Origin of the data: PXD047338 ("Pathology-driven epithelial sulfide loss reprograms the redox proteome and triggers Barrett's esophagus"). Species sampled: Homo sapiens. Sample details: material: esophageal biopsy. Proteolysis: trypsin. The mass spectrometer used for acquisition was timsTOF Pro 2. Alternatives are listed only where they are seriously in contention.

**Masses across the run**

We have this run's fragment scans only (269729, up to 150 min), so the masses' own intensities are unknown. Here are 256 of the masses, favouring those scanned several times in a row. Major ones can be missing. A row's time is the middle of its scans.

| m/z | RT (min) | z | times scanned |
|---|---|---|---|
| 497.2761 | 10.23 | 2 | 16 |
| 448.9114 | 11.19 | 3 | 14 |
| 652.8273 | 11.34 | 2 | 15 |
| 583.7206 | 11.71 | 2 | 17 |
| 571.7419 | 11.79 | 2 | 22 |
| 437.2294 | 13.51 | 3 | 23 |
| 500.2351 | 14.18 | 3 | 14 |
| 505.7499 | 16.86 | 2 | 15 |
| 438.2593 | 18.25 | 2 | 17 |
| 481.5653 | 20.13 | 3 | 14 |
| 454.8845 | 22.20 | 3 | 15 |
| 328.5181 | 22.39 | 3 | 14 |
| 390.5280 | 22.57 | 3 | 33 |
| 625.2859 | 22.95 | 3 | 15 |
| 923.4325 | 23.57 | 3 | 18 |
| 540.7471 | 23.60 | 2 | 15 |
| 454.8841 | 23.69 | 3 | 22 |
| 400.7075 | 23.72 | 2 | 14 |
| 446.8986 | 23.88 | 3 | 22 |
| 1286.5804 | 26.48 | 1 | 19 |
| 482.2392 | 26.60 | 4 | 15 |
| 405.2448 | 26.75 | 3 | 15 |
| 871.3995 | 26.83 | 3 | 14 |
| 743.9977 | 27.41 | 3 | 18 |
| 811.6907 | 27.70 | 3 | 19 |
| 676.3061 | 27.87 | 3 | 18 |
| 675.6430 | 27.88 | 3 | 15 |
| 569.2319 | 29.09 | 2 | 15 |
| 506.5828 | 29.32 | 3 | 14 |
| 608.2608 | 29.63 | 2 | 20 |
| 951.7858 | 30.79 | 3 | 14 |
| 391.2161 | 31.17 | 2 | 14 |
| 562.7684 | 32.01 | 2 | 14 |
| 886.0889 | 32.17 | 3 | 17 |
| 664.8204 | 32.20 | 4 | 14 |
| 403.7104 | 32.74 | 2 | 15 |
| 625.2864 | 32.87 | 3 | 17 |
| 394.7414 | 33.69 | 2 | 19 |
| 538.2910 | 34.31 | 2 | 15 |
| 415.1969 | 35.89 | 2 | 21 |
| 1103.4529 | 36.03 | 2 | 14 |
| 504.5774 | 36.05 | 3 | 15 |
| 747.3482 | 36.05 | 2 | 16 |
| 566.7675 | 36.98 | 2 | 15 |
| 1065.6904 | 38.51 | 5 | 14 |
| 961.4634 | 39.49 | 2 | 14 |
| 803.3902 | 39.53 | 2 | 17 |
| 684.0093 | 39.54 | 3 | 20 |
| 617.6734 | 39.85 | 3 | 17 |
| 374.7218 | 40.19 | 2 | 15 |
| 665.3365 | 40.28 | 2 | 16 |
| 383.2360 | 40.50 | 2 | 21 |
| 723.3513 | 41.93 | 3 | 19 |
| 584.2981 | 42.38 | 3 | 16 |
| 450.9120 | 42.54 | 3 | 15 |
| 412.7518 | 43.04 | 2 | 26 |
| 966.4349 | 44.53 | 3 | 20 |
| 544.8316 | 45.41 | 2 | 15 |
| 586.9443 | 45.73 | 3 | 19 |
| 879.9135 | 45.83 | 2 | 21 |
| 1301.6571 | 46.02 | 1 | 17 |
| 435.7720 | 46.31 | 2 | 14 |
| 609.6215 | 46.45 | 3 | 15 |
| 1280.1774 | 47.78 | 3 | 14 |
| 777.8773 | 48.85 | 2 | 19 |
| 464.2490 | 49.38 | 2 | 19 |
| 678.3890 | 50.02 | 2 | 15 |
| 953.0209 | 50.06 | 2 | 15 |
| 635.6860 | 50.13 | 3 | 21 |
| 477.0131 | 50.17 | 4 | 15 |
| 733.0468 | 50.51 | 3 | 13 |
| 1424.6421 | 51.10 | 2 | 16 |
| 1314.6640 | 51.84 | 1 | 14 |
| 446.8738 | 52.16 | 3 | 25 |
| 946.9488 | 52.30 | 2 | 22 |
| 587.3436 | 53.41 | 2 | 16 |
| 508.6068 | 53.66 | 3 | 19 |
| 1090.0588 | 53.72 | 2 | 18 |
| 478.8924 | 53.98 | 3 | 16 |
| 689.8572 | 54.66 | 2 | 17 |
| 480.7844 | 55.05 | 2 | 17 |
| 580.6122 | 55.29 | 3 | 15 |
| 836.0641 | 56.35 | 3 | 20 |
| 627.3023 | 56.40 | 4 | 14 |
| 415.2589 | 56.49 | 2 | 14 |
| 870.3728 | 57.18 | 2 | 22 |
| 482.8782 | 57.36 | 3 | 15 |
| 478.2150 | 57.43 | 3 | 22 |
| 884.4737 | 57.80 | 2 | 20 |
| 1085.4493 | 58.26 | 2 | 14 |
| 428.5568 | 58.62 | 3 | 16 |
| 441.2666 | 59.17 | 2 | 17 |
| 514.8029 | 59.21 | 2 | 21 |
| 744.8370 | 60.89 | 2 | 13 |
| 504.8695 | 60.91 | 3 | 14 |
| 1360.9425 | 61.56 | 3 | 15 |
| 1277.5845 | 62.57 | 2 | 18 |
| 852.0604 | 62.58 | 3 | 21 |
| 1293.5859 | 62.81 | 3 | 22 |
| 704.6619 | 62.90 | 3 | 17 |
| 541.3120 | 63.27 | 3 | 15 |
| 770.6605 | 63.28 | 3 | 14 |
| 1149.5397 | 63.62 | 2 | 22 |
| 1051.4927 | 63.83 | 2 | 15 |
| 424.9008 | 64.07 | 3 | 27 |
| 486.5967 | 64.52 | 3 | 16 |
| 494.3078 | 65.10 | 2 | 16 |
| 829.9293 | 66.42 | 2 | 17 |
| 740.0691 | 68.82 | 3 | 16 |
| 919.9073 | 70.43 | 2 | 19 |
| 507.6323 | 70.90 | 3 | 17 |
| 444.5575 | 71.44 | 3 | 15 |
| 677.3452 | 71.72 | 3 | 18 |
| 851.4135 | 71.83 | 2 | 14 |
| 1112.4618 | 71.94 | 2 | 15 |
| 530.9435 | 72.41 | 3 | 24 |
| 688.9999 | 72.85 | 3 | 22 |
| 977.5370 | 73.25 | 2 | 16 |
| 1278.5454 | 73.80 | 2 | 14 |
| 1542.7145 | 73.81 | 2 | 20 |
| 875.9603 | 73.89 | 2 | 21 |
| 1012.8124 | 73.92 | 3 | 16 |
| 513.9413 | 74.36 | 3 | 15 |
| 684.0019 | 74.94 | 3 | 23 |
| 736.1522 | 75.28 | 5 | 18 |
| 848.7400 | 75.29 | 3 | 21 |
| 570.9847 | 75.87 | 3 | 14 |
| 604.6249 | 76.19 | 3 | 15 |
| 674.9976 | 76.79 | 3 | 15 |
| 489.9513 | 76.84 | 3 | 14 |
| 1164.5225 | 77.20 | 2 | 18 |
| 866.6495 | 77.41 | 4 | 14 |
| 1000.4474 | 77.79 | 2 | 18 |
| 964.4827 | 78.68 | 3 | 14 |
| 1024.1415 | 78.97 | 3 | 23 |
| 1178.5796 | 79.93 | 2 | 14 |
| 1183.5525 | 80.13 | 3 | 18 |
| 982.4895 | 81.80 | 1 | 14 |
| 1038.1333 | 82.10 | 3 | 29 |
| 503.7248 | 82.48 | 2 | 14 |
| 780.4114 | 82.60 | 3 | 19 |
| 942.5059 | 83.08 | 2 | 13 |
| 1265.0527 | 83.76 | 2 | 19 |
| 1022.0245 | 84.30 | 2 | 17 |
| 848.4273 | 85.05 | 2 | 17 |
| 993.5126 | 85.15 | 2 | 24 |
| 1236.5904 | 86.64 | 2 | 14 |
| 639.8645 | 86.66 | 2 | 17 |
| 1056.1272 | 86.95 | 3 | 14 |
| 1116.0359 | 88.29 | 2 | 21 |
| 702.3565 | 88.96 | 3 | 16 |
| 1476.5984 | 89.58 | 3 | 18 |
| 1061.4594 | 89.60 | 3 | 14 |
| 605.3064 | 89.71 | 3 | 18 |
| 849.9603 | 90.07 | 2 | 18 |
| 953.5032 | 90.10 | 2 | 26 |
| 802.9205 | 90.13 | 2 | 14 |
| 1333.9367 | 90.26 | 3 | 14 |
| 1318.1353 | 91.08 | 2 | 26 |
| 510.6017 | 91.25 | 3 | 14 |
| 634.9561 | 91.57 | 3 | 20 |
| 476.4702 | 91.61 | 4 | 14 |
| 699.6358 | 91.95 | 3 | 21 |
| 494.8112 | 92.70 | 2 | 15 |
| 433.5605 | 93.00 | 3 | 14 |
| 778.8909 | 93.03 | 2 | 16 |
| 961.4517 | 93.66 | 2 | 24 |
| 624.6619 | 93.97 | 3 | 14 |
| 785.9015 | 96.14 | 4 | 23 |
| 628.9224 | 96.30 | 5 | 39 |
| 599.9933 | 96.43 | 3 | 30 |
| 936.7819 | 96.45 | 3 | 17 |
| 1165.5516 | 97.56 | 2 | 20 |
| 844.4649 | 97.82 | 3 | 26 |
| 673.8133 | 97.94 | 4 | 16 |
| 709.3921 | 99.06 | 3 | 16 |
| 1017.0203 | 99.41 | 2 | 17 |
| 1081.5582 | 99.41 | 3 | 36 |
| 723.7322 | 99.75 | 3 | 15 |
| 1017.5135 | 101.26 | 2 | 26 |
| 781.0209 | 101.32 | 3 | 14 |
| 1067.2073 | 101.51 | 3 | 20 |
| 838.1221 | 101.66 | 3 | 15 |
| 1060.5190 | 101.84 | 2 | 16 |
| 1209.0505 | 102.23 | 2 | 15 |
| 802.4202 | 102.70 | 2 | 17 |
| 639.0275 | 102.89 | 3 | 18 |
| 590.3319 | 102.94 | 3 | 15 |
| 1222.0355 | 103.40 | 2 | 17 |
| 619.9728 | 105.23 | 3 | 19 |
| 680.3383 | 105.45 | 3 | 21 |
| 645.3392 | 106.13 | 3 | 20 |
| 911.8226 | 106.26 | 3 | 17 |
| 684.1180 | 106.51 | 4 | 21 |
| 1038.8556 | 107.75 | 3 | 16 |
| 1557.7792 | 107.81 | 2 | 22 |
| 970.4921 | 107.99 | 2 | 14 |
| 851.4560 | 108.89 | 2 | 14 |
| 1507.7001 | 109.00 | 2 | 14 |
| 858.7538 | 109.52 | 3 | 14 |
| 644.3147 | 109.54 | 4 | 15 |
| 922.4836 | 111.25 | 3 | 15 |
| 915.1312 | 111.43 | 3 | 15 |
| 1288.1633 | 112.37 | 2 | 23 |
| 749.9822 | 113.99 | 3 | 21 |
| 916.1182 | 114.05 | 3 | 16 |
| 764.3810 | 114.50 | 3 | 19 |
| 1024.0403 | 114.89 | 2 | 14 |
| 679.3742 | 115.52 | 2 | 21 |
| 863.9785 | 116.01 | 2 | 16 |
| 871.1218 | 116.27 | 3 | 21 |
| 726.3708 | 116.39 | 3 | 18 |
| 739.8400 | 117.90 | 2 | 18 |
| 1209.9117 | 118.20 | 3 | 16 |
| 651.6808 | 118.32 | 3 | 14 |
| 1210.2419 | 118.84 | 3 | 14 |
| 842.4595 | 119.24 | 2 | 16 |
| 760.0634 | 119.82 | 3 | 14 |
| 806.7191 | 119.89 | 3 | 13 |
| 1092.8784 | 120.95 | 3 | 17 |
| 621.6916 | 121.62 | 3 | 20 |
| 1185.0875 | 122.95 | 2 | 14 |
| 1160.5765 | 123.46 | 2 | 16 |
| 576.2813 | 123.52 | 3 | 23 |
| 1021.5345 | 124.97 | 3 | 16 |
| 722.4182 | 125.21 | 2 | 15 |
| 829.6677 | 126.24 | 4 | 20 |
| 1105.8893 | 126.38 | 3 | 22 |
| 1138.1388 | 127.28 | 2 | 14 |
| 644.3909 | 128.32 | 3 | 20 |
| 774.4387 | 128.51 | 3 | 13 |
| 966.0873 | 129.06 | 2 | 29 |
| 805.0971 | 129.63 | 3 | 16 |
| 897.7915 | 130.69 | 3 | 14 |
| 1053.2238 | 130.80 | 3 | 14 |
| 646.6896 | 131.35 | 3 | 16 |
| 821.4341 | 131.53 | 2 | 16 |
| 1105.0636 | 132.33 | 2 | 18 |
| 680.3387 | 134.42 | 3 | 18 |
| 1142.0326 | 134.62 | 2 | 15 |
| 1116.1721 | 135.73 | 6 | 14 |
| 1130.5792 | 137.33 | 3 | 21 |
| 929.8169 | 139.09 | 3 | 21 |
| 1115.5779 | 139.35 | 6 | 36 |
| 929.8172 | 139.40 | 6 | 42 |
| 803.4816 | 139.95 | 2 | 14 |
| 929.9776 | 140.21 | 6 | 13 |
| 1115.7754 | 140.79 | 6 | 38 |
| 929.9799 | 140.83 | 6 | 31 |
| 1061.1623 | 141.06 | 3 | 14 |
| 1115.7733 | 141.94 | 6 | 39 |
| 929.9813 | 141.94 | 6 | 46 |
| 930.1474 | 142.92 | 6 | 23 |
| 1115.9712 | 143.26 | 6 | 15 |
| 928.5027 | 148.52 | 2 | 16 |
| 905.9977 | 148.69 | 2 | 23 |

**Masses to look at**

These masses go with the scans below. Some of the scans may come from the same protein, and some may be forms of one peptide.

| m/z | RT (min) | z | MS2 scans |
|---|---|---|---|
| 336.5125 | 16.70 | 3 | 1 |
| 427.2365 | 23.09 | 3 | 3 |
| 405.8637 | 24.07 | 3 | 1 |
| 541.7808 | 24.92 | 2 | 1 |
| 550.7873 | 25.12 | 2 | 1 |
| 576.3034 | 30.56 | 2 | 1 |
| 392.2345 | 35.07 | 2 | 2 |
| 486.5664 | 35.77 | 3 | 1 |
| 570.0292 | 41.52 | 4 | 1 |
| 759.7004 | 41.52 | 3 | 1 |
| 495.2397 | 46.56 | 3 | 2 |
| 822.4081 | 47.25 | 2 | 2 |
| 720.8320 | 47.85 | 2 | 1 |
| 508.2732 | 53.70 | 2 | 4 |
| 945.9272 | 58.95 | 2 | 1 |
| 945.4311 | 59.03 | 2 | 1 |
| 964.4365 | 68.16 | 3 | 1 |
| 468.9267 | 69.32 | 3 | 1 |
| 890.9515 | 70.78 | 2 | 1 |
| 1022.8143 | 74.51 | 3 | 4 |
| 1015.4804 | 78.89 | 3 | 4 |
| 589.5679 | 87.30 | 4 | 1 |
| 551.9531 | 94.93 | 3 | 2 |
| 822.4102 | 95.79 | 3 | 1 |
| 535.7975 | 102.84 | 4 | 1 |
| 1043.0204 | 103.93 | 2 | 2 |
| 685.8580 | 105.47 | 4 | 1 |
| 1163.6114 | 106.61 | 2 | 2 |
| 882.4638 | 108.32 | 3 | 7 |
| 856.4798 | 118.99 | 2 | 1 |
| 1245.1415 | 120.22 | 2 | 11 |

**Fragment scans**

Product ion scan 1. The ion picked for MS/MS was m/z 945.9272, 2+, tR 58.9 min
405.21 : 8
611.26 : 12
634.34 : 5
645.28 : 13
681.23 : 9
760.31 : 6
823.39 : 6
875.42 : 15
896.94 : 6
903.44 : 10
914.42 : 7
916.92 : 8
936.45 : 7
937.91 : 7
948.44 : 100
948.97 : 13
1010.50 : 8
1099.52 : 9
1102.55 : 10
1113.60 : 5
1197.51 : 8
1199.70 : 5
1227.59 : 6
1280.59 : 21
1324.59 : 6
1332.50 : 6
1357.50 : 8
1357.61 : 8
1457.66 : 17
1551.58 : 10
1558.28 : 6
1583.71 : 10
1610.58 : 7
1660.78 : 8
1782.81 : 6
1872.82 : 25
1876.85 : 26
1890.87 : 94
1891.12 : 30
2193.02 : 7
Matched peaks: y8 (936.45) | y9 (1099.52) | y10 (1227.59) | y12 (1457.66) | b10 (1197.51) | b6-18 (645.28)
Possible sequences: {"VADFTEQYNEQYGAVR as its M+1 isotope": "more likely than not, 70%"}

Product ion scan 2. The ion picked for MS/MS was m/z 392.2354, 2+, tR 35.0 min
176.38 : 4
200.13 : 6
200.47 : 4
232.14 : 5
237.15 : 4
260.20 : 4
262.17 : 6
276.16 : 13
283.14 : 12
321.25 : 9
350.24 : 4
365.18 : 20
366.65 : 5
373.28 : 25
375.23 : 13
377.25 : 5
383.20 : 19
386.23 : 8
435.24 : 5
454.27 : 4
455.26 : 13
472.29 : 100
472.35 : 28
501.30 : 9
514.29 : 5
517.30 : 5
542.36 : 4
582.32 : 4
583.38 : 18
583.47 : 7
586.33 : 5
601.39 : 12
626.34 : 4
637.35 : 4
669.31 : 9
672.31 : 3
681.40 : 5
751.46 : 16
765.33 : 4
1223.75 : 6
Matched peaks: y2 (260.20) | y3 (373.28) | y4 (472.35) | y5 (601.39) | b6 (637.35) | y5-18 (583.38)
Possible sequences: {"(pyro)-QAEVLIK": "almost certain, 99%"}

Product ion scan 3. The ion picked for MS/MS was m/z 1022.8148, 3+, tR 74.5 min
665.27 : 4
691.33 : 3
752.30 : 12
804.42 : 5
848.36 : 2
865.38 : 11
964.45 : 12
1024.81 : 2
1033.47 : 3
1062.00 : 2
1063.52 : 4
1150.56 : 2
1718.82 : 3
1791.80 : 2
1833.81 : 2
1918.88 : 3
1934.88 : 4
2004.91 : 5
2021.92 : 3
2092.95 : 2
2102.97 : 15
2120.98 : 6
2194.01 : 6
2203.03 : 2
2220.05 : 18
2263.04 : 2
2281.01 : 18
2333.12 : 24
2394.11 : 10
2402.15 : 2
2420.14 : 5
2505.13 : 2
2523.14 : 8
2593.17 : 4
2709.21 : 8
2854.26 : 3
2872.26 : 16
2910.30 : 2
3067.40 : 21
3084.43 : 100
Matched peaks: y5 (665.27) | y6 (752.30) | y7 (865.38) | y8 (964.45) | y9 (1063.52) | y10 (1150.56) | y19^2 (1062.00) | b19 (2102.97) | b22 (2402.15) | y7-17 (848.36)
Possible sequences: {"HLNEEELGQLQTQASDTSVVLSM(ox)DNNR and a sodium ion in place of a proton (+21.982 Da), position not fixed by the fragments": "about even, 40%"}

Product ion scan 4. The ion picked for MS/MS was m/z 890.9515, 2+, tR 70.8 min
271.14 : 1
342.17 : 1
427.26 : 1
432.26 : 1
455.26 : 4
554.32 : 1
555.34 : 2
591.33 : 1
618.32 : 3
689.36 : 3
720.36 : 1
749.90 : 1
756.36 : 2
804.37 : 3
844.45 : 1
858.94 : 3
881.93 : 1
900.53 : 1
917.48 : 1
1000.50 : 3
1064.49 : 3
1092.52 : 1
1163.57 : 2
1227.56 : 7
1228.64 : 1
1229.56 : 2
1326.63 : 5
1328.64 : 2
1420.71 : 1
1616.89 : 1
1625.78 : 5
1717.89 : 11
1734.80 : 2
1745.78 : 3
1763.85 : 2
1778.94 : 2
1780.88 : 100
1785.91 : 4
Matched peaks: y3 (432.26) | y5 (618.32) | y6 (689.36) | y7 (804.37) | y8 (917.48) | y9 (1064.49) | y10 (1227.56) | y11 (1326.63) | y12^2 (720.36) | b3 (271.14) | b4 (342.17) | b5 (455.26) | b6 (554.32) | b10 (1092.52) | b11 (1163.57) | y9-64 (1000.50) | a5 (427.26) | prec-64^2 (858.94) | prec-18^2 (881.93) | prec (1780.88)
Possible sequences: {"GVNAIVYM(ox)IDAADREK": "almost certain, 99%"}

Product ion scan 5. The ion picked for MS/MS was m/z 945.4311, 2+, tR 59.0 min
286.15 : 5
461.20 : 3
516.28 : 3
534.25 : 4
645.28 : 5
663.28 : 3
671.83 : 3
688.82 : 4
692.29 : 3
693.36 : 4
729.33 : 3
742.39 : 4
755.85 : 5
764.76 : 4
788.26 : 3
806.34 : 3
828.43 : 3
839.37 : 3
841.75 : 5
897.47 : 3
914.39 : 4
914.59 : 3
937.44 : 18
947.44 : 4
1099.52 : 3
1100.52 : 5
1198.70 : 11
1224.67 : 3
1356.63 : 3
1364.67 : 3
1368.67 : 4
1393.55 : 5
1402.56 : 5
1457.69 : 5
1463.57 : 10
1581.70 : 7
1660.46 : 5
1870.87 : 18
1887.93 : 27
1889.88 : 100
Matched peaks: y6 (693.36) | y9 (1099.52) | y11 (1356.63) | y12 (1457.69) | y12^2 (729.33) | b5 (534.25) | b6-18 (645.28) | prec (1889.88)
Possible sequences: {"VADFTEQYNEQYGAVR": "highly likely, 90%"}

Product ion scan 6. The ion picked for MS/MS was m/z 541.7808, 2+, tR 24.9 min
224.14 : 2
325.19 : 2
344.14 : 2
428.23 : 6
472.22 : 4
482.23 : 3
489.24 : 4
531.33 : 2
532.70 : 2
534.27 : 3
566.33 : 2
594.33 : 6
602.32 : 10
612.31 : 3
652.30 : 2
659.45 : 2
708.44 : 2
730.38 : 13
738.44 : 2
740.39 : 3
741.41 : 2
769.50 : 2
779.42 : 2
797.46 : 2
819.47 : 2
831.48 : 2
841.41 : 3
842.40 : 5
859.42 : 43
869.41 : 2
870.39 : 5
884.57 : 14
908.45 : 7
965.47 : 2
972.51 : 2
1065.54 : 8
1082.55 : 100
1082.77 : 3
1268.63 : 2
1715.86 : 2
Matched peaks: no ion series assigned
Possible sequences: unidentified

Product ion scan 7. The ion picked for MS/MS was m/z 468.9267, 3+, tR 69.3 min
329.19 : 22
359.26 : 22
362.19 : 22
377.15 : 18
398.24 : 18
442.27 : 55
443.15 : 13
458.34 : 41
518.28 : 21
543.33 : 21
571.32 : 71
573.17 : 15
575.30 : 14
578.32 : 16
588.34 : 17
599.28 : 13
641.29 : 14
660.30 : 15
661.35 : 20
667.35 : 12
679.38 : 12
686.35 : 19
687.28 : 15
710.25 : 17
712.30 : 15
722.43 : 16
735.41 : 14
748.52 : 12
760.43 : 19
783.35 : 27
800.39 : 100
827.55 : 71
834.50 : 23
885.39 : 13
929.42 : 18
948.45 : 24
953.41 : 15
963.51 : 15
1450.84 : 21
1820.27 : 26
Matched peaks: y3 (359.26) | y4 (458.34) | y8 (963.51) | b3 (329.19) | b4 (442.27) | b5 (571.32) | b7 (800.39) | b6-18 (667.35)
Possible sequences: {"RATLENDFVVLK": "highly likely, 90%"}

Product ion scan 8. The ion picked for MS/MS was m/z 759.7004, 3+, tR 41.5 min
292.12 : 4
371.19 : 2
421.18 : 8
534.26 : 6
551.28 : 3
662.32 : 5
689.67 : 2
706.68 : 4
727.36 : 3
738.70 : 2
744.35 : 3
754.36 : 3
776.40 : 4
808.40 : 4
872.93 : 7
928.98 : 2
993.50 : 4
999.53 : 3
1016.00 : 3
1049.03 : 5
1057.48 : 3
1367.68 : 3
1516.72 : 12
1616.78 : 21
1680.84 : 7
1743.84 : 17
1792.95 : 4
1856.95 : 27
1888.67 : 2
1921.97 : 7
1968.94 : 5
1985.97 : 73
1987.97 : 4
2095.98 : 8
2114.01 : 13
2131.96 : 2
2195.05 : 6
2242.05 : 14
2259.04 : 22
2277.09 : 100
Matched peaks: y6 (808.40) | y13 (1516.72) | y15 (1743.84) | y16 (1856.95) | y16^2 (928.98) | y17 (1985.97) | y17^2 (993.50) | y18 (2114.01) | b2 (292.12) | b3 (421.18) | b4 (534.26) | b5 (662.32) | y17-64 (1921.97) | y17-17 (1968.94) | y18-18 (2095.98) | y18-17^2 (1049.03) | b6-17 (744.35) | b18-17^2 (1057.48) | prec (2277.09) | int(QEL) (371.19)
Possible sequences: {"YQELQVSAQLHGDRM(ox)QETK": "highly likely, 90%"}

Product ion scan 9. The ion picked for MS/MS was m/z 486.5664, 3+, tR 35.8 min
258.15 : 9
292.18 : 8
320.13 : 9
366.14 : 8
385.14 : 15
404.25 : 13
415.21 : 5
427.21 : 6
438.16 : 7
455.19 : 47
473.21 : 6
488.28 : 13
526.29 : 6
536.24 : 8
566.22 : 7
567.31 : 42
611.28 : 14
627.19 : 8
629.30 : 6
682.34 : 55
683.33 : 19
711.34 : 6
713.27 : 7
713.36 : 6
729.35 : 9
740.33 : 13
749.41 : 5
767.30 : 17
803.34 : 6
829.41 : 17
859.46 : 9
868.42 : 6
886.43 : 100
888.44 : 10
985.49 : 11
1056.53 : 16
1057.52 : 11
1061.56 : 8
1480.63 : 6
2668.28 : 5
Matched peaks: y3 (404.25) | y4 (567.31) | y5 (682.34) | y6 (829.41) | y6^2 (415.21) | y7 (886.43) | y8 (985.49) | y9 (1056.53) | b5 (473.21) | b7 (629.30) | y7-18 (868.42) | b4-17 (385.14) | b5-18 (455.19) | b7-18 (611.28) | prec^2 (729.35) | int(GFD) (320.13) | int(DYKE) (536.24)
Possible sequences: {"QDSAAVGFDYKEK": "almost certain, 99%"}

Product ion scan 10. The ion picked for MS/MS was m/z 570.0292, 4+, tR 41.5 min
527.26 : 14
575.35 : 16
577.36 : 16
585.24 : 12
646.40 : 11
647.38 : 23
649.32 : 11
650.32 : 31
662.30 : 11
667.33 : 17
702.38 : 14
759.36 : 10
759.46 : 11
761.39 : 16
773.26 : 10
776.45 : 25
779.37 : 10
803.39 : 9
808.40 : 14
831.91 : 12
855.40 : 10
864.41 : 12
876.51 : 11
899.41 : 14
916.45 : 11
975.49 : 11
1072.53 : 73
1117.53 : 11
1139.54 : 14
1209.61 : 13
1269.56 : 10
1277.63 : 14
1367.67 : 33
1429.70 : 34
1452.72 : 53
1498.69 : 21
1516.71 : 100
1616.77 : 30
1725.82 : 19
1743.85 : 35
The same neutral mass as scan 8, at another charge and at about the same time. The peaks in common include that scan's b5, y6, y13 and y15.
Matched peaks: y6 (808.40) | y12 (1429.70) | y13 (1516.71) | y15 (1743.85) | b5 (662.30) | b6 (761.39) | b11^2 (649.32) | y8-64 (916.45) | y13-64 (1452.72) | y13-18 (1498.69) | y15-18 (1725.82)
Possible sequences: {"YQELQVSAQLHGDRM(ox)QETK": "highly likely, 90%"}

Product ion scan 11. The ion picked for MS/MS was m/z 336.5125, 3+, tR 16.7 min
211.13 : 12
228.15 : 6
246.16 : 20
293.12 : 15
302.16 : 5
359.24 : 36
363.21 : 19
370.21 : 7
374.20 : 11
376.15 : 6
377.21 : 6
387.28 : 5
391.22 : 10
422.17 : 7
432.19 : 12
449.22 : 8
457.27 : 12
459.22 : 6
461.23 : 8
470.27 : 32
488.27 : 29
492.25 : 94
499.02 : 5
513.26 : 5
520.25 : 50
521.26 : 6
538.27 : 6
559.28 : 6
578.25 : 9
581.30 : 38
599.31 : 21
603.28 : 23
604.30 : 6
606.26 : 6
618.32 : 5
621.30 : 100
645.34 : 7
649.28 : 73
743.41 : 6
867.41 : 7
Matched peaks: y2 (246.16) | y3 (359.24) | y4 (488.27) | b2 (228.15) | b4 (520.25) | b5 (649.28) | y4-18 (470.27) | y5-18 (599.31) | a3 (363.21) | a4 (492.25) | a5 (621.30) | int(RYE) (449.22)
Possible sequences: {"ARYEEIAR": "almost certain, 98%"}

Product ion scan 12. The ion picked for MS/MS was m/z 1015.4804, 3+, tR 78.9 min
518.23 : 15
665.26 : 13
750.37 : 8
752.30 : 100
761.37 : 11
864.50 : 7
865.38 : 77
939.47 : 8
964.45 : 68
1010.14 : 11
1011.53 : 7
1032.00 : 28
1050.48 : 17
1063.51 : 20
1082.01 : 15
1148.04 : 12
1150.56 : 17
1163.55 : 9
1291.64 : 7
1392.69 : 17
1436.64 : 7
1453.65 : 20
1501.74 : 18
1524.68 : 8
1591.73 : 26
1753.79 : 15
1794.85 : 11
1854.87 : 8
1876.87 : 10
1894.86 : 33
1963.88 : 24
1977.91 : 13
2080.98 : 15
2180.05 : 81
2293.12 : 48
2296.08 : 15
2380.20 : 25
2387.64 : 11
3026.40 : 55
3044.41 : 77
Matched peaks: y4 (518.23) | y5 (665.26) | y6 (752.30) | y7 (865.38) | y8 (964.45) | y9 (1063.51) | y10 (1150.56) | y13 (1453.65) | y14 (1524.68) | y16 (1753.79) | b9 (1050.48) | b10 (1163.55) | b11 (1291.64) | b12 (1392.69) | b17 (1894.86) | b19 (2080.98) | b20 (2180.05) | b21 (2293.12) | b22 (2380.20) | y13-17 (1436.64) | y18-17 (1977.91) | b17-18 (1876.87) | b18-18 (1963.88) | b19-18^2 (1032.00) | b20-17^2 (1082.01) | prec (3044.41)
Possible sequences: {"HLNEEELGQLQTQASDTSVVLSM(ox)DNNR": "almost certain, 99%"}

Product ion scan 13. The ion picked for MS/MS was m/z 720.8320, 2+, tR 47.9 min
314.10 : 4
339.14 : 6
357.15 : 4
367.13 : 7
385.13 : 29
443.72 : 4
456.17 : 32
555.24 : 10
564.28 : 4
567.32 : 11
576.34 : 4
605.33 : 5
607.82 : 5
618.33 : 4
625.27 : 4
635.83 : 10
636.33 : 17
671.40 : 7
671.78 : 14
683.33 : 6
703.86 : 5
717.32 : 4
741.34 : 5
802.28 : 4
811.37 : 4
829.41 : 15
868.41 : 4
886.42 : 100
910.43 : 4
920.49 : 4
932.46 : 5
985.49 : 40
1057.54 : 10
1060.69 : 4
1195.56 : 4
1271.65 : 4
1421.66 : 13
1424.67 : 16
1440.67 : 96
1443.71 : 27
Compared with scan 9, the neutral mass is about 17.03 Da lighter. Shared peaks include that scan's y4, y6, y7 and y8. Moved by the same mass: that scan's b5 to 456.17.
Matched peaks: y4 (567.32) | y6 (829.41) | y7 (886.42) | y7^2 (443.72) | y8 (985.49) | y10^2 (564.28) | b3 (314.10) | b4 (385.13) | b5 (456.17) | b6 (555.24) | y7-18 (868.41) | b4-18 (367.13) | prec (1440.67)
Possible sequences: {"(pyro)-QDSAAVGFDYKEK": "almost certain, 99%"}

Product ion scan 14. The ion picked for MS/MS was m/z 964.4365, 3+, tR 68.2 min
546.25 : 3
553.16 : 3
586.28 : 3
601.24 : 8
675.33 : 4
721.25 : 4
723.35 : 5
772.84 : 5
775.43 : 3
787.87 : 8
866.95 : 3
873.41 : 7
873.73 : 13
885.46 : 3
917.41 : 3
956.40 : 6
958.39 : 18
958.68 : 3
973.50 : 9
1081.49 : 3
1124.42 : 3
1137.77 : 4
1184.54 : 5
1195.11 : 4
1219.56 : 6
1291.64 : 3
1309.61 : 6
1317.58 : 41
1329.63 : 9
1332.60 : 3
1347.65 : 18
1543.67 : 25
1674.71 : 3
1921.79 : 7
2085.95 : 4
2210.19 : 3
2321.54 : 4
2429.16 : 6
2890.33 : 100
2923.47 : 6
Matched peaks: no ion series assigned
Possible sequences: none found

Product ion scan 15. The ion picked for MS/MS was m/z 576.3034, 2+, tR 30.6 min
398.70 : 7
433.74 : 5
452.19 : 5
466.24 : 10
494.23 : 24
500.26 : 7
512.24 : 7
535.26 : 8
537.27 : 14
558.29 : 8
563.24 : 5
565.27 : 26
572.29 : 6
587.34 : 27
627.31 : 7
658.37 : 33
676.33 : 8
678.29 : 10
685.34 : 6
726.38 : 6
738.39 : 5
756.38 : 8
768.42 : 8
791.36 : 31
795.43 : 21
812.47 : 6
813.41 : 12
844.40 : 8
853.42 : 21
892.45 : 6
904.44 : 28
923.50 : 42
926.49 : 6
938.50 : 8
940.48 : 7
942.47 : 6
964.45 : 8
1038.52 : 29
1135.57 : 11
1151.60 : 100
Matched peaks: y5 (587.34) | y6 (658.37) | y7 (795.43) | y8^2 (433.74) | y9 (923.50) | y10 (1038.52) | b5 (494.23) | b6 (565.27) | b8 (791.36) | b9 (904.44) | a5 (466.24) | prec (1151.60)
Possible sequences: {"LDGAHAPELTK": "almost certain, 99%"}

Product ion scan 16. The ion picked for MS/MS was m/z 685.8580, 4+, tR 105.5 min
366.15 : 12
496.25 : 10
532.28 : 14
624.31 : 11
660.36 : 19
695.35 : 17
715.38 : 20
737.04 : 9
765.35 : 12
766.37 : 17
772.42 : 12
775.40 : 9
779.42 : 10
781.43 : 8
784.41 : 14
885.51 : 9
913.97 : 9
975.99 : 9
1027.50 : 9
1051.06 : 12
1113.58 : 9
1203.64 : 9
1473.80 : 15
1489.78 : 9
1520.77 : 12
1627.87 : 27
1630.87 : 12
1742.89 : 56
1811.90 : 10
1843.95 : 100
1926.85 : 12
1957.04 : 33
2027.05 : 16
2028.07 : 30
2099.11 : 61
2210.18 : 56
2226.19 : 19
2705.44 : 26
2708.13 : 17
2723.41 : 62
Matched peaks: y5 (532.28) | y6 (660.36) | y15 (1627.87) | y16 (1742.89) | y17 (1843.95) | y18 (1957.04) | y19 (2028.07) | y20 (2099.11) | b8 (784.41) | b21^3 (737.04) | b22^3 (775.40) | y17-17^2 (913.97) | y21-17 (2210.18) | b5-18 (496.25) | b6-18 (624.31) | b7-18 (695.35) | b8-18 (766.37) | b19-17^2 (975.99)
Possible sequences: {"QNASLQAAITDAEQRGELALKDAQAK": "highly likely, 90%"}

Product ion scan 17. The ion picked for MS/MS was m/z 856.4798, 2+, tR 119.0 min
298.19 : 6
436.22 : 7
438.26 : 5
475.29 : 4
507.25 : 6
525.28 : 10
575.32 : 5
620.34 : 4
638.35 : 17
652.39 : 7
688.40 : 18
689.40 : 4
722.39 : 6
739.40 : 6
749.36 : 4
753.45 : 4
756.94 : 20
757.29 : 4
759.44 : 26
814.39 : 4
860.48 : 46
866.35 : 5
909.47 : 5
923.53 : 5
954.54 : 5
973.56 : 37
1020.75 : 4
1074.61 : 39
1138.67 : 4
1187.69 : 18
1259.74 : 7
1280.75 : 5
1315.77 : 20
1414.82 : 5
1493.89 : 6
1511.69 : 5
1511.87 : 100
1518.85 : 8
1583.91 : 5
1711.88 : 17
Matched peaks: y6 (688.40) | y8 (860.48) | y9 (973.56) | y10 (1074.61) | y11 (1187.69) | y14 (1414.82) | y15 (1511.87) | b7 (638.35) | b8 (739.40) | b5-18 (436.22) | b6-18 (507.25) | b7-18 (620.34)
Possible sequences: {"EAPVGALTLTALTEGIR": "almost certain, 99%"}

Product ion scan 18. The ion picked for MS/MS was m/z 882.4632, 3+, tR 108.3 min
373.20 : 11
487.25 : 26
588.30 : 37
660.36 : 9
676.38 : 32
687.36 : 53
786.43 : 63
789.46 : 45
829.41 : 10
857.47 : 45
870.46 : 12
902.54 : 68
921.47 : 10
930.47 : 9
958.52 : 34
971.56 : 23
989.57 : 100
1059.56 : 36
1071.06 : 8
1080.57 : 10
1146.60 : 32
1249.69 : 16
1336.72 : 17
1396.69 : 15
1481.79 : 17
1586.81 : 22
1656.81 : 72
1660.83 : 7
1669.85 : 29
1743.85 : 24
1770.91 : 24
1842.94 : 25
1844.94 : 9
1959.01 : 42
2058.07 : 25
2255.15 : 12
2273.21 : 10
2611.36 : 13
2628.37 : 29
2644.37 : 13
Matched peaks: y3 (373.20) | y4 (487.25) | y5 (588.30) | y6 (687.36) | y7 (786.43) | y8 (857.47) | y9 (958.52) | y10 (1059.56) | y11 (1146.60) | y13 (1396.69) | y15 (1656.81) | y16 (1743.85) | b6 (676.38) | b7 (789.46) | b8 (902.54) | b9 (989.57) | b11 (1249.69) | b12 (1336.72) | b14 (1586.81) | b17^2 (930.47) | b18 (1959.01) | b19 (2058.07) | b21 (2273.21) | b9-18 (971.56) | b12-17^2 (660.36) | b13-18 (1481.79) | b15-18 (1669.85) | b16-18 (1770.91) | b17-17 (1842.94) | b17-18^2 (921.47) | b20-18^2 (1071.06) | b21-18 (2255.15)
Possible sequences: {"RYTIAALLSPYSYSTTAVVTNPKE": "almost certain, 99%"}

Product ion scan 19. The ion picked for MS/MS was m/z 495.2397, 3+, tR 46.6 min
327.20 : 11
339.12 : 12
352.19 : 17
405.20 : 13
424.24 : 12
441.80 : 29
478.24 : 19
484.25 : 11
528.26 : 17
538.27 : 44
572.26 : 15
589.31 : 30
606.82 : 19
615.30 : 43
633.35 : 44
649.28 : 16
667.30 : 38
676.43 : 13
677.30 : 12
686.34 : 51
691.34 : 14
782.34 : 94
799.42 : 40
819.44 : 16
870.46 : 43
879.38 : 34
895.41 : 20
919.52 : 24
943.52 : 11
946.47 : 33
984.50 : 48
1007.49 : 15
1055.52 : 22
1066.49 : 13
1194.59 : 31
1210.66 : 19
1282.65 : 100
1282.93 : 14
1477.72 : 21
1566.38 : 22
Matched peaks: y4 (538.27) | y5 (667.30) | y6 (782.34) | y7 (895.41) | y9^2 (572.26) | b5 (589.31) | b8 (946.47) | y5-18 (649.28) | b7-18 (799.42)
Possible sequences: {"QLVHE(-h2o)LDEAEYR": "about even, 40%"}

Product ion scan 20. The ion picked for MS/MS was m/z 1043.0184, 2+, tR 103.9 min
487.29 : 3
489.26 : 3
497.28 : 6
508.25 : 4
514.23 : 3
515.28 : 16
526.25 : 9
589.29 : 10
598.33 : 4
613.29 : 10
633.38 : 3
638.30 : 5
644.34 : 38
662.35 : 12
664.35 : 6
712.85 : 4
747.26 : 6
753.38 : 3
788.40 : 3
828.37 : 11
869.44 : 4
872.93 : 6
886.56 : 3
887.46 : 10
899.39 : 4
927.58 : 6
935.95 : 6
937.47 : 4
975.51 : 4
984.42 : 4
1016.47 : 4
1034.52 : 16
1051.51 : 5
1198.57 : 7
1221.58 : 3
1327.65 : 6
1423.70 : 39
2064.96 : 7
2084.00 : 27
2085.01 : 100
Matched peaks: y5 (589.29) | y9 (1051.51) | y9^2 (526.25) | y10 (1198.57) | y13 (1423.70) | y17^2 (935.95) | b5 (515.28) | b6 (662.35) | b9 (887.46) | b10 (1034.52) | b6-18 (644.34) | b9-18 (869.44) | a5 (487.29)
Possible sequences: {"TLQATFPGAFGELYTQNAR": "highly likely, 90%"}

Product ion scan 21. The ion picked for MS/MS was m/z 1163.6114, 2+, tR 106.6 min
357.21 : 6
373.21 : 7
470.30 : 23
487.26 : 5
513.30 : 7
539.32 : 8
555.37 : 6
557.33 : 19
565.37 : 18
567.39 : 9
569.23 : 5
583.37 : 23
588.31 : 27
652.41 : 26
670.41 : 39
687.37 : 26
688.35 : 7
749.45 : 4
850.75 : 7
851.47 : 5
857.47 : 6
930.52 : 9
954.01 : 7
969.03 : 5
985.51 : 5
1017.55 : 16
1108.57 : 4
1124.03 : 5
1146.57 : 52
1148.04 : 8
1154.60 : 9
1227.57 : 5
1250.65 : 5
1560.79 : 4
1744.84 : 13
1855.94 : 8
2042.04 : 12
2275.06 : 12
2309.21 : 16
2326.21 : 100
Against scan 18, the neutral mass is about 319.16 Da lighter. Recurring here: that scan's y3, y5, y6 and y8. Moved by the same mass: scan 18's b6 to 357.21 (b4 here), b7 to 470.30 (b5 here), b8 to 583.37 (b6 here), b9 to 670.41 (b7 here), b11 to 930.52 (b9 here).
Matched peaks: y3 (373.21) | y5 (588.31) | y6 (687.37) | y8 (857.47) | y18^2 (985.51) | b4 (357.21) | b5 (470.30) | b6 (583.37) | b7 (670.41) | b9 (930.52) | b10 (1017.55) | b6-18 (565.37) | b7-18 (652.41) | b8-18 (749.45) | prec-18^2 (1154.60) | prec (2326.21)
Possible sequences: {"TIAALLSPYSYSTTAVVTNPKE": "highly likely, 90%"}

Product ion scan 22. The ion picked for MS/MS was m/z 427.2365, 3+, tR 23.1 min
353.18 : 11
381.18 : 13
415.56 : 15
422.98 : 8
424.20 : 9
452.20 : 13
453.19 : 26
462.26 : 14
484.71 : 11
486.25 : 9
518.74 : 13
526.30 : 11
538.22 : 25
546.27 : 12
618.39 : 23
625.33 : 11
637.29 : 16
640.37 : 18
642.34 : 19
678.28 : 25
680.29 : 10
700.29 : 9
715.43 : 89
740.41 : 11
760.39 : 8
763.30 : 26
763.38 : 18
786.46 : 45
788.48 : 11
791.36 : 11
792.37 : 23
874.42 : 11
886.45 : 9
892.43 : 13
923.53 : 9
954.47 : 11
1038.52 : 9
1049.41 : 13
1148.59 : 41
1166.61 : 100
Relative to scan 15, the neutral mass is about 128.10 Da heavier. Shared peaks include scan 15's b8. Shifted by that mass: that scan's y5 to 715.43 (y6 here), y6 to 786.46 (y7 here), y7 to 923.53 (y8 here), y10 to 1166.61 (y11 here).
Matched peaks: y6 (715.43) | y7 (786.46) | y8 (923.53) | y8^2 (462.26) | y10^2 (526.30) | y11 (1166.61) | b8 (791.36) | y11-18 (1148.59)
Possible sequences: {"LDGAHAPELTKK": "almost certain, 99%"}

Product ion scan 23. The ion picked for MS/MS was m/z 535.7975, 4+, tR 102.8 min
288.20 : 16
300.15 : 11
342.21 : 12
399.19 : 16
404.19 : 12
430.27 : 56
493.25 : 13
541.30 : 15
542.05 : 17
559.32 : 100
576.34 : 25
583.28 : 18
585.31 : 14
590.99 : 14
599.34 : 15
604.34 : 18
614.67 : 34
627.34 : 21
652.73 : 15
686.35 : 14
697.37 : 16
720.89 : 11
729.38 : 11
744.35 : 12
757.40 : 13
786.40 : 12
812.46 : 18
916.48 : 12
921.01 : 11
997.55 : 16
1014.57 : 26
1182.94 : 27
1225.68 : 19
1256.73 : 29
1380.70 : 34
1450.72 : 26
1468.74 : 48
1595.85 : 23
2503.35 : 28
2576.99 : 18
Matched peaks: y2 (288.20) | y4 (430.27) | y5 (559.32) | y8 (916.48) | y17^2 (921.01) | b10 (997.55) | b14 (1468.74) | y3-17 (342.21) | y5-18 (541.30) | b12-17^2 (604.34)
Possible sequences: {"GELALKDAQAKVDELEAALR": "highly likely, 90%"}

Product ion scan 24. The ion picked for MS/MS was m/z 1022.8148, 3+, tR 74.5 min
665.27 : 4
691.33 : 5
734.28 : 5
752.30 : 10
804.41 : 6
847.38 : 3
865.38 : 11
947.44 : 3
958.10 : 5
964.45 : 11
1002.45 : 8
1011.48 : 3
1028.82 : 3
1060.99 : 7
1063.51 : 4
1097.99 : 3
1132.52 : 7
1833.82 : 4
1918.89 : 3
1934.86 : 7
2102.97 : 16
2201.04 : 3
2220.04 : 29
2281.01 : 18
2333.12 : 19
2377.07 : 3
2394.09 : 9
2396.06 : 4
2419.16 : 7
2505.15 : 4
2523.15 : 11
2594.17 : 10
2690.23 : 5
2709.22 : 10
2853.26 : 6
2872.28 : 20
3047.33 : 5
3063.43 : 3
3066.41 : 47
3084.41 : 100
Matched peaks: y5 (665.27) | y6 (752.30) | y7 (865.38) | y8 (964.45) | y9 (1063.51) | b18^2 (1002.45) | b19 (2102.97) | y6-18 (734.28) | prec (3066.41)
Possible sequences: {"HLNEEELGQLQTQASDTSVVLSM(ox)DNNR, carrying a sodium ion in place of a proton (+21.982 Da) at an undetermined site": "about even, 40%"}

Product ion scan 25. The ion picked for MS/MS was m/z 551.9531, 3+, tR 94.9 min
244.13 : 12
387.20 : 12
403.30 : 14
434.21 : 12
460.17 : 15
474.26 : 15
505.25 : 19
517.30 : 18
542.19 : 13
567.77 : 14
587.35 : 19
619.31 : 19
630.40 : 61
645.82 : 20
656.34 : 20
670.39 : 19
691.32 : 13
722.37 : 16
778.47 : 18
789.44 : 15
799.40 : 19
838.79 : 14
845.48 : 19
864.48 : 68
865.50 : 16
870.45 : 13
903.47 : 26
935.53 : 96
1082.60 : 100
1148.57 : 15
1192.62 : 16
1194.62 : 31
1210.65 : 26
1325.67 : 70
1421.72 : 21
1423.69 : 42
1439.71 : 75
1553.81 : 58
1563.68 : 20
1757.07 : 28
Matched peaks: y4 (517.30) | y7 (864.48) | y8 (935.53) | y9 (1082.60) | y10 (1210.65) | y12 (1439.71) | y10-18 (1192.62) | y12-18 (1421.72) | int(DK) (244.13)
Possible sequences: {"TLN(deam)NQFASFIDKVR": "about even, 45%", "TLNN(deam)QFASFIDKVR": "about even, 40%"}
Localization is not certain.

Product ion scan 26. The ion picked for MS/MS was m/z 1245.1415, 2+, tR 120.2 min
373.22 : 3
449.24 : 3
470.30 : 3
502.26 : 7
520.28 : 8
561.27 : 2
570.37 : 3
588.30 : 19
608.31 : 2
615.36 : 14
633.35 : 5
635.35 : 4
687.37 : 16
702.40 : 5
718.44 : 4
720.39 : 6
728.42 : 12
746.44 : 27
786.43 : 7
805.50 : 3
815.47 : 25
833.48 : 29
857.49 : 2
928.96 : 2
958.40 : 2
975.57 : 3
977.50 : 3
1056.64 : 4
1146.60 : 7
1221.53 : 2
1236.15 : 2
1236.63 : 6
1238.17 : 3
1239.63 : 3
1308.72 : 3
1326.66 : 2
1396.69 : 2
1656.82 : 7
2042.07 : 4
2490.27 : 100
Compared with scan 18, this peptide measures about 156.10 Da lighter. The peaks in common include scan 18's y5, y6, y7, y11, y13 and y15. Shifted by that mass: scan 18's b6 to 520.28 (b5 here), b7 to 633.35 (b6 here), b8 to 746.44 (b7 here), b9 to 833.48 (b8 here).
Matched peaks: y5 (588.30) | y6 (687.37) | y7 (786.43) | y11 (1146.60) | y13 (1396.69) | y15 (1656.82) | y17^2 (928.96) | b4 (449.24) | b5 (520.28) | b6 (633.35) | b7 (746.44) | b8 (833.48) | b5-18 (502.26) | b6-18 (615.36) | b7-18 (728.42) | b8-18 (815.47) | prec-18^2 (1236.15) | prec-17^2 (1236.63)
Possible sequences: {"YTIAALLSPYSYSTTAVVTNPKE": "highly likely, 90%"}

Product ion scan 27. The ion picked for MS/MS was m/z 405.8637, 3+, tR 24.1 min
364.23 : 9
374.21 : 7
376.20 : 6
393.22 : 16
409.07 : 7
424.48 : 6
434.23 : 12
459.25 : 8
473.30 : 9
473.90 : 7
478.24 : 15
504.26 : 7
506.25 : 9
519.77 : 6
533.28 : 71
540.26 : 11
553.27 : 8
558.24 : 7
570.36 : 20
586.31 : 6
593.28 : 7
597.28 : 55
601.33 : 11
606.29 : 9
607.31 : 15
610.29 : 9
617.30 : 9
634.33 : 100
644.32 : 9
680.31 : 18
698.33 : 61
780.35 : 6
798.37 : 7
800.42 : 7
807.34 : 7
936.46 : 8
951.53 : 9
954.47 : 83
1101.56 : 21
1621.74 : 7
Matched peaks: y5 (553.27) | y6 (610.29) | y8^2 (434.23) | y9 (954.47) | y10 (1101.56) | b6 (606.29) | y4-18 (478.24) | y6-17 (593.28) | y9-18 (936.46)
Possible sequences: {"GGFSSR(me)GGFSSR": "about even, 40%"}

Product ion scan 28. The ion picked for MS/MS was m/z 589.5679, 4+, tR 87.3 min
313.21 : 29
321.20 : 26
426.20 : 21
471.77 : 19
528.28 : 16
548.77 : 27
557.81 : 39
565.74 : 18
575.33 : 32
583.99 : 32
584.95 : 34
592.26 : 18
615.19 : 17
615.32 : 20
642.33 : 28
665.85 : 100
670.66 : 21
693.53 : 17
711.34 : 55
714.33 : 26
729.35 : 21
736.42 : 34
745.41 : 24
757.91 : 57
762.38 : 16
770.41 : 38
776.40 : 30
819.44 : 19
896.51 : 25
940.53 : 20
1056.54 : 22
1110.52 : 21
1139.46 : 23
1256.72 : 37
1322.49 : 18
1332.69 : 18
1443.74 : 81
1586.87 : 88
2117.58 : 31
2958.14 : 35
Matched peaks: y10^2 (557.81) | y11^2 (615.32) | y12^2 (665.85) | y14^2 (757.91) | b7 (770.41)
Possible sequences: {"KQNASLQAAITDAEQRGELALK": "about even, 60%"}

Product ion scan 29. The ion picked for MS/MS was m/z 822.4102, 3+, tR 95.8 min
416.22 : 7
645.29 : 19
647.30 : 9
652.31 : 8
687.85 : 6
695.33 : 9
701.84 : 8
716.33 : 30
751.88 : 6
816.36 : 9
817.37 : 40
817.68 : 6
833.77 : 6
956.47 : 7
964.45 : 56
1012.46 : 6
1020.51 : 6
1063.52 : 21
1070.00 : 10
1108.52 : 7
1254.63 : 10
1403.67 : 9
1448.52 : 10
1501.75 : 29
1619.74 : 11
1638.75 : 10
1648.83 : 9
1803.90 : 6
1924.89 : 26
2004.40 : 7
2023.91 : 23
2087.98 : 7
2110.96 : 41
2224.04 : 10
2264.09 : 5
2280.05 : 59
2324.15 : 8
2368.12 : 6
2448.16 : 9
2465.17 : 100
Matched peaks: y4 (416.22) | y6 (645.29) | y7 (716.33) | y8 (817.37) | y9 (964.45) | y10 (1063.52) | y18 (2023.91) | y18^2 (1012.46) | y19 (2110.96) | y20 (2224.04) | b12^2 (652.31) | b13^2 (701.84) | b14 (1501.75) | b15 (1648.83) | y21-17 (2264.09)
Possible sequences: {"ALGISPFHEHAE(me)VVFTANDSGPR": "less likely, 20%", "ALGISPFHE(me)HAEVVFTANDSGPR": "less likely, 15%"}
Localization is not certain.

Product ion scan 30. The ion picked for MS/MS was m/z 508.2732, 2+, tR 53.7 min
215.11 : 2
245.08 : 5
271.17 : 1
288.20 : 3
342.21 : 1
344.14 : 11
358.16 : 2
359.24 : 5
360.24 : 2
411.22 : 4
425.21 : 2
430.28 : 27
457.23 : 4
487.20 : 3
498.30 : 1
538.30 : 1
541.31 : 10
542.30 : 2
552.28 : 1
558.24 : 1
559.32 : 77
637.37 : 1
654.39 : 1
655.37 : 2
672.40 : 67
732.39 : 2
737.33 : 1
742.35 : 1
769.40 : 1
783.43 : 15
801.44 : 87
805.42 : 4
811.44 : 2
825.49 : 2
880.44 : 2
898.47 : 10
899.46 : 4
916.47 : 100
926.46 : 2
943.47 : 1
Relative to scan 23, this peptide measures about 1124.63 Da lighter. Shared peaks include scan 23's y2, y4, y5 and y8.
Matched peaks: y2 (288.20) | y3 (359.24) | y4 (430.28) | y5 (559.32) | y6 (672.40) | y7 (801.44) | y8 (916.47) | b3 (344.14) | b4 (457.23) | y2-17 (271.17) | y3-17 (342.21) | y5-18 (541.31) | y6-18 (654.39) | y6-17 (655.37) | y7-18 (783.43) | int(DEL) (358.16) | int(DELE) (487.20)
Possible sequences: {"VDELEAALR": "almost certain, 99%"}

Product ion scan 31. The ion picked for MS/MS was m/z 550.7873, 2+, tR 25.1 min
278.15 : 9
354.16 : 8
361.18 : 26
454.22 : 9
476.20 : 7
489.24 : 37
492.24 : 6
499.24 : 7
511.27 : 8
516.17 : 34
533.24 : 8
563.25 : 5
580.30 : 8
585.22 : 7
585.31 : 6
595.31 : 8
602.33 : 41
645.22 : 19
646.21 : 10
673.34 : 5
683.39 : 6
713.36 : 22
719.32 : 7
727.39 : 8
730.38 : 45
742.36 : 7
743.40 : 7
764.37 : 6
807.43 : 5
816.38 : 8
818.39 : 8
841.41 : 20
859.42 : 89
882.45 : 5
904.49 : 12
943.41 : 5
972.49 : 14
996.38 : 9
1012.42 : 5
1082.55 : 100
Matched peaks: y3 (361.18) | y4 (489.24) | y5 (602.33) | y6 (730.38) | y7 (859.42) | y8 (972.49) | b4 (499.24) | y5-17 (585.31) | y6-17 (713.36) | y7-18 (841.41) | b3-17 (354.16) | b5-17 (595.31)
Possible sequences: {"QLEQLQGER": "almost certain, 99%"}

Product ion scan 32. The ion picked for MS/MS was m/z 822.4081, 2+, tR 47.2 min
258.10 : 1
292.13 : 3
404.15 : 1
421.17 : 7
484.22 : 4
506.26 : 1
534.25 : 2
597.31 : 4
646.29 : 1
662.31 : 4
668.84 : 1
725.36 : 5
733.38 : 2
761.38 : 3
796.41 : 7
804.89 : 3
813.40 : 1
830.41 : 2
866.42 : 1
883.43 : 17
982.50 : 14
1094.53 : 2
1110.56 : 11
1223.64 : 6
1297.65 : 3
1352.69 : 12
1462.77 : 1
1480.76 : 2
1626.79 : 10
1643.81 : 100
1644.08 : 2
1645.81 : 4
Against scan 8, this peptide measures about 633.28 Da lighter. The peaks in common include scan 8's b2, b3, b4 and b5. Shifted by that mass: that scan's y13 to 883.43 (y8 here), y15 to 1110.56 (y10 here), y17 to 1352.69 (y12 here), y18 to 1480.76 (y13 here).
Matched peaks: y4 (484.22) | y5 (597.31) | y6 (725.36) | y7 (796.41) | y8 (883.43) | y9 (982.50) | y10 (1110.56) | y11 (1223.64) | y12 (1352.69) | y13 (1480.76) | b2 (292.13) | b3 (421.17) | b4 (534.25) | b5 (662.31) | b6 (761.38) | b11 (1297.65) | y8-17 (866.42) | b7-18 (830.41) | a4 (506.26) | a6 (733.38) | prec-18^2 (813.40) | prec (1643.81)
Possible sequences: {"YQELQVSAQLHGDR": "almost certain, 99%"}

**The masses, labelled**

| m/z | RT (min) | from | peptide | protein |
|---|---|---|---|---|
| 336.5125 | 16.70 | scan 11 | ARYEEIAR | KRT78 (or a close relative), a contaminant |
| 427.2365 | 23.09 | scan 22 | LDGAHAPELTKK | GLRX3 |
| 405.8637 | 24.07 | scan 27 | GGFSSR(me)GGFSSR (only a guess) | KRT78 (or a close relative), a contaminant, if the peptide is right |
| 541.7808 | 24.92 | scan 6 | unlabelled | - |
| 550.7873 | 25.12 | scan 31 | QLEQLQGER | KRT78 (or a close relative), a contaminant |
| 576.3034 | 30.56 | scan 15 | LDGAHAPELTK | GLRX3 |
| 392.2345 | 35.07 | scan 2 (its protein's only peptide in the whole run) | (pyro)-QAEVLIK | CNTRL (rests on one peptide) |
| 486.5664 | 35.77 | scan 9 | QDSAAVGFDYKEK | CTTN |
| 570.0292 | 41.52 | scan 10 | YQELQVSAQLHGDRM(ox)QETK | KRT78 (or a close relative), a contaminant |
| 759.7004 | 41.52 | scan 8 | YQELQVSAQLHGDRM(ox)QETK | KRT78 (or a close relative), a contaminant |
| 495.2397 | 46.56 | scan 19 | QLVHE(-h2o)LDEAEYR (only a guess) | PSME1, if the peptide is right |
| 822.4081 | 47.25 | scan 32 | YQELQVSAQLHGDR | KRT78 (or a close relative), a contaminant |
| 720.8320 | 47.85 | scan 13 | (pyro)-QDSAAVGFDYKEK | CTTN |
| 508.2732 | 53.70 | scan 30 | VDELEAALR | KRT78 (or a close relative), a contaminant |
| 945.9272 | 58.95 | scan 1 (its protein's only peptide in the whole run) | VADFTEQYNEQYGAVR as its M+1 isotope (uncertain) | RBM4B, if the peptide is right (rests on one peptide) |
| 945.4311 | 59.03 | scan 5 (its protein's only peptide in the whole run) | VADFTEQYNEQYGAVR | RBM4B (rests on one peptide) |
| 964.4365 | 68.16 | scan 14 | unlabelled | - |
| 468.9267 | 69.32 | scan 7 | RATLENDFVVLK | KRT78 (or a close relative), a contaminant |
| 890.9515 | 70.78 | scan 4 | GVNAIVYM(ox)IDAADREK | ARL8B |
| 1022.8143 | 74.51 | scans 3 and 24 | HLNEEELGQLQTQASDTSVVLSM(ox)DNNR plus a sodium ion in place of a proton (+21.982 Da), site not determined (only a guess) | KRT78 (or a close relative), a contaminant, if the peptide is right |
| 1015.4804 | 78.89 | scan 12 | HLNEEELGQLQTQASDTSVVLSM(ox)DNNR | KRT78 (or a close relative), a contaminant |
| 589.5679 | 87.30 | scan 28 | KQNASLQAAITDAEQRGELALK (uncertain) | KRT78 (or a close relative), a contaminant, if the peptide is right |
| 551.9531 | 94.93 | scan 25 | TLN(deam)NQFASFIDKVR (site uncertain) | KRT78 (or a close relative), a contaminant |
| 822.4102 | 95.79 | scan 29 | ALGISPFHEHAE(me)VVFTANDSGPR (only a guess) | TTR, if the peptide is right |
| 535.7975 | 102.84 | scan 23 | GELALKDAQAKVDELEAALR | KRT78 (or a close relative), a contaminant |
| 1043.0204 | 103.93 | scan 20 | TLQATFPGAFGELYTQNAR | GPC1 |
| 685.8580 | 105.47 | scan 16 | QNASLQAAITDAEQRGELALKDAQAK | KRT78 (or a close relative), a contaminant |
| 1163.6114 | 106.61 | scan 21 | TIAALLSPYSYSTTAVVTNPKE | TTR |
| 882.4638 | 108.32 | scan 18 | RYTIAALLSPYSYSTTAVVTNPKE | TTR |
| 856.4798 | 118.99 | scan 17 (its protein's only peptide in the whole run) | EAPVGALTLTALTEGIR | MROH6 (rests on one peptide) |
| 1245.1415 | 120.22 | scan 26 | YTIAALLSPYSYSTTAVVTNPKE | TTR |

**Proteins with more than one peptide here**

- Scans 7, 8, 10, 11, 12, 16, 23, 25, 30, 31 and 32: 10 peptides of Keratin, type II cytoskeletal 78 (KRT78, Q8N1N4), a common contaminant. These scans cover residues 117-130, 172-180, 208-219, 248-274, 287-294, 308-326 and 349-383 of its 520 residues. Scans 3, 24, 27 and 28 may belong here too.
- Scans 15 and 22: 2 peptides of Glutaredoxin-3 (GLRX3, O76003). These scans cover residues 100-111 of its 335 residues.
- Scans 18, 21 and 26: 3 peptides of Transthyretin (TTR, P02766). These scans cover residues 124-147 of its 147 residues. Scan 29 may belong here too.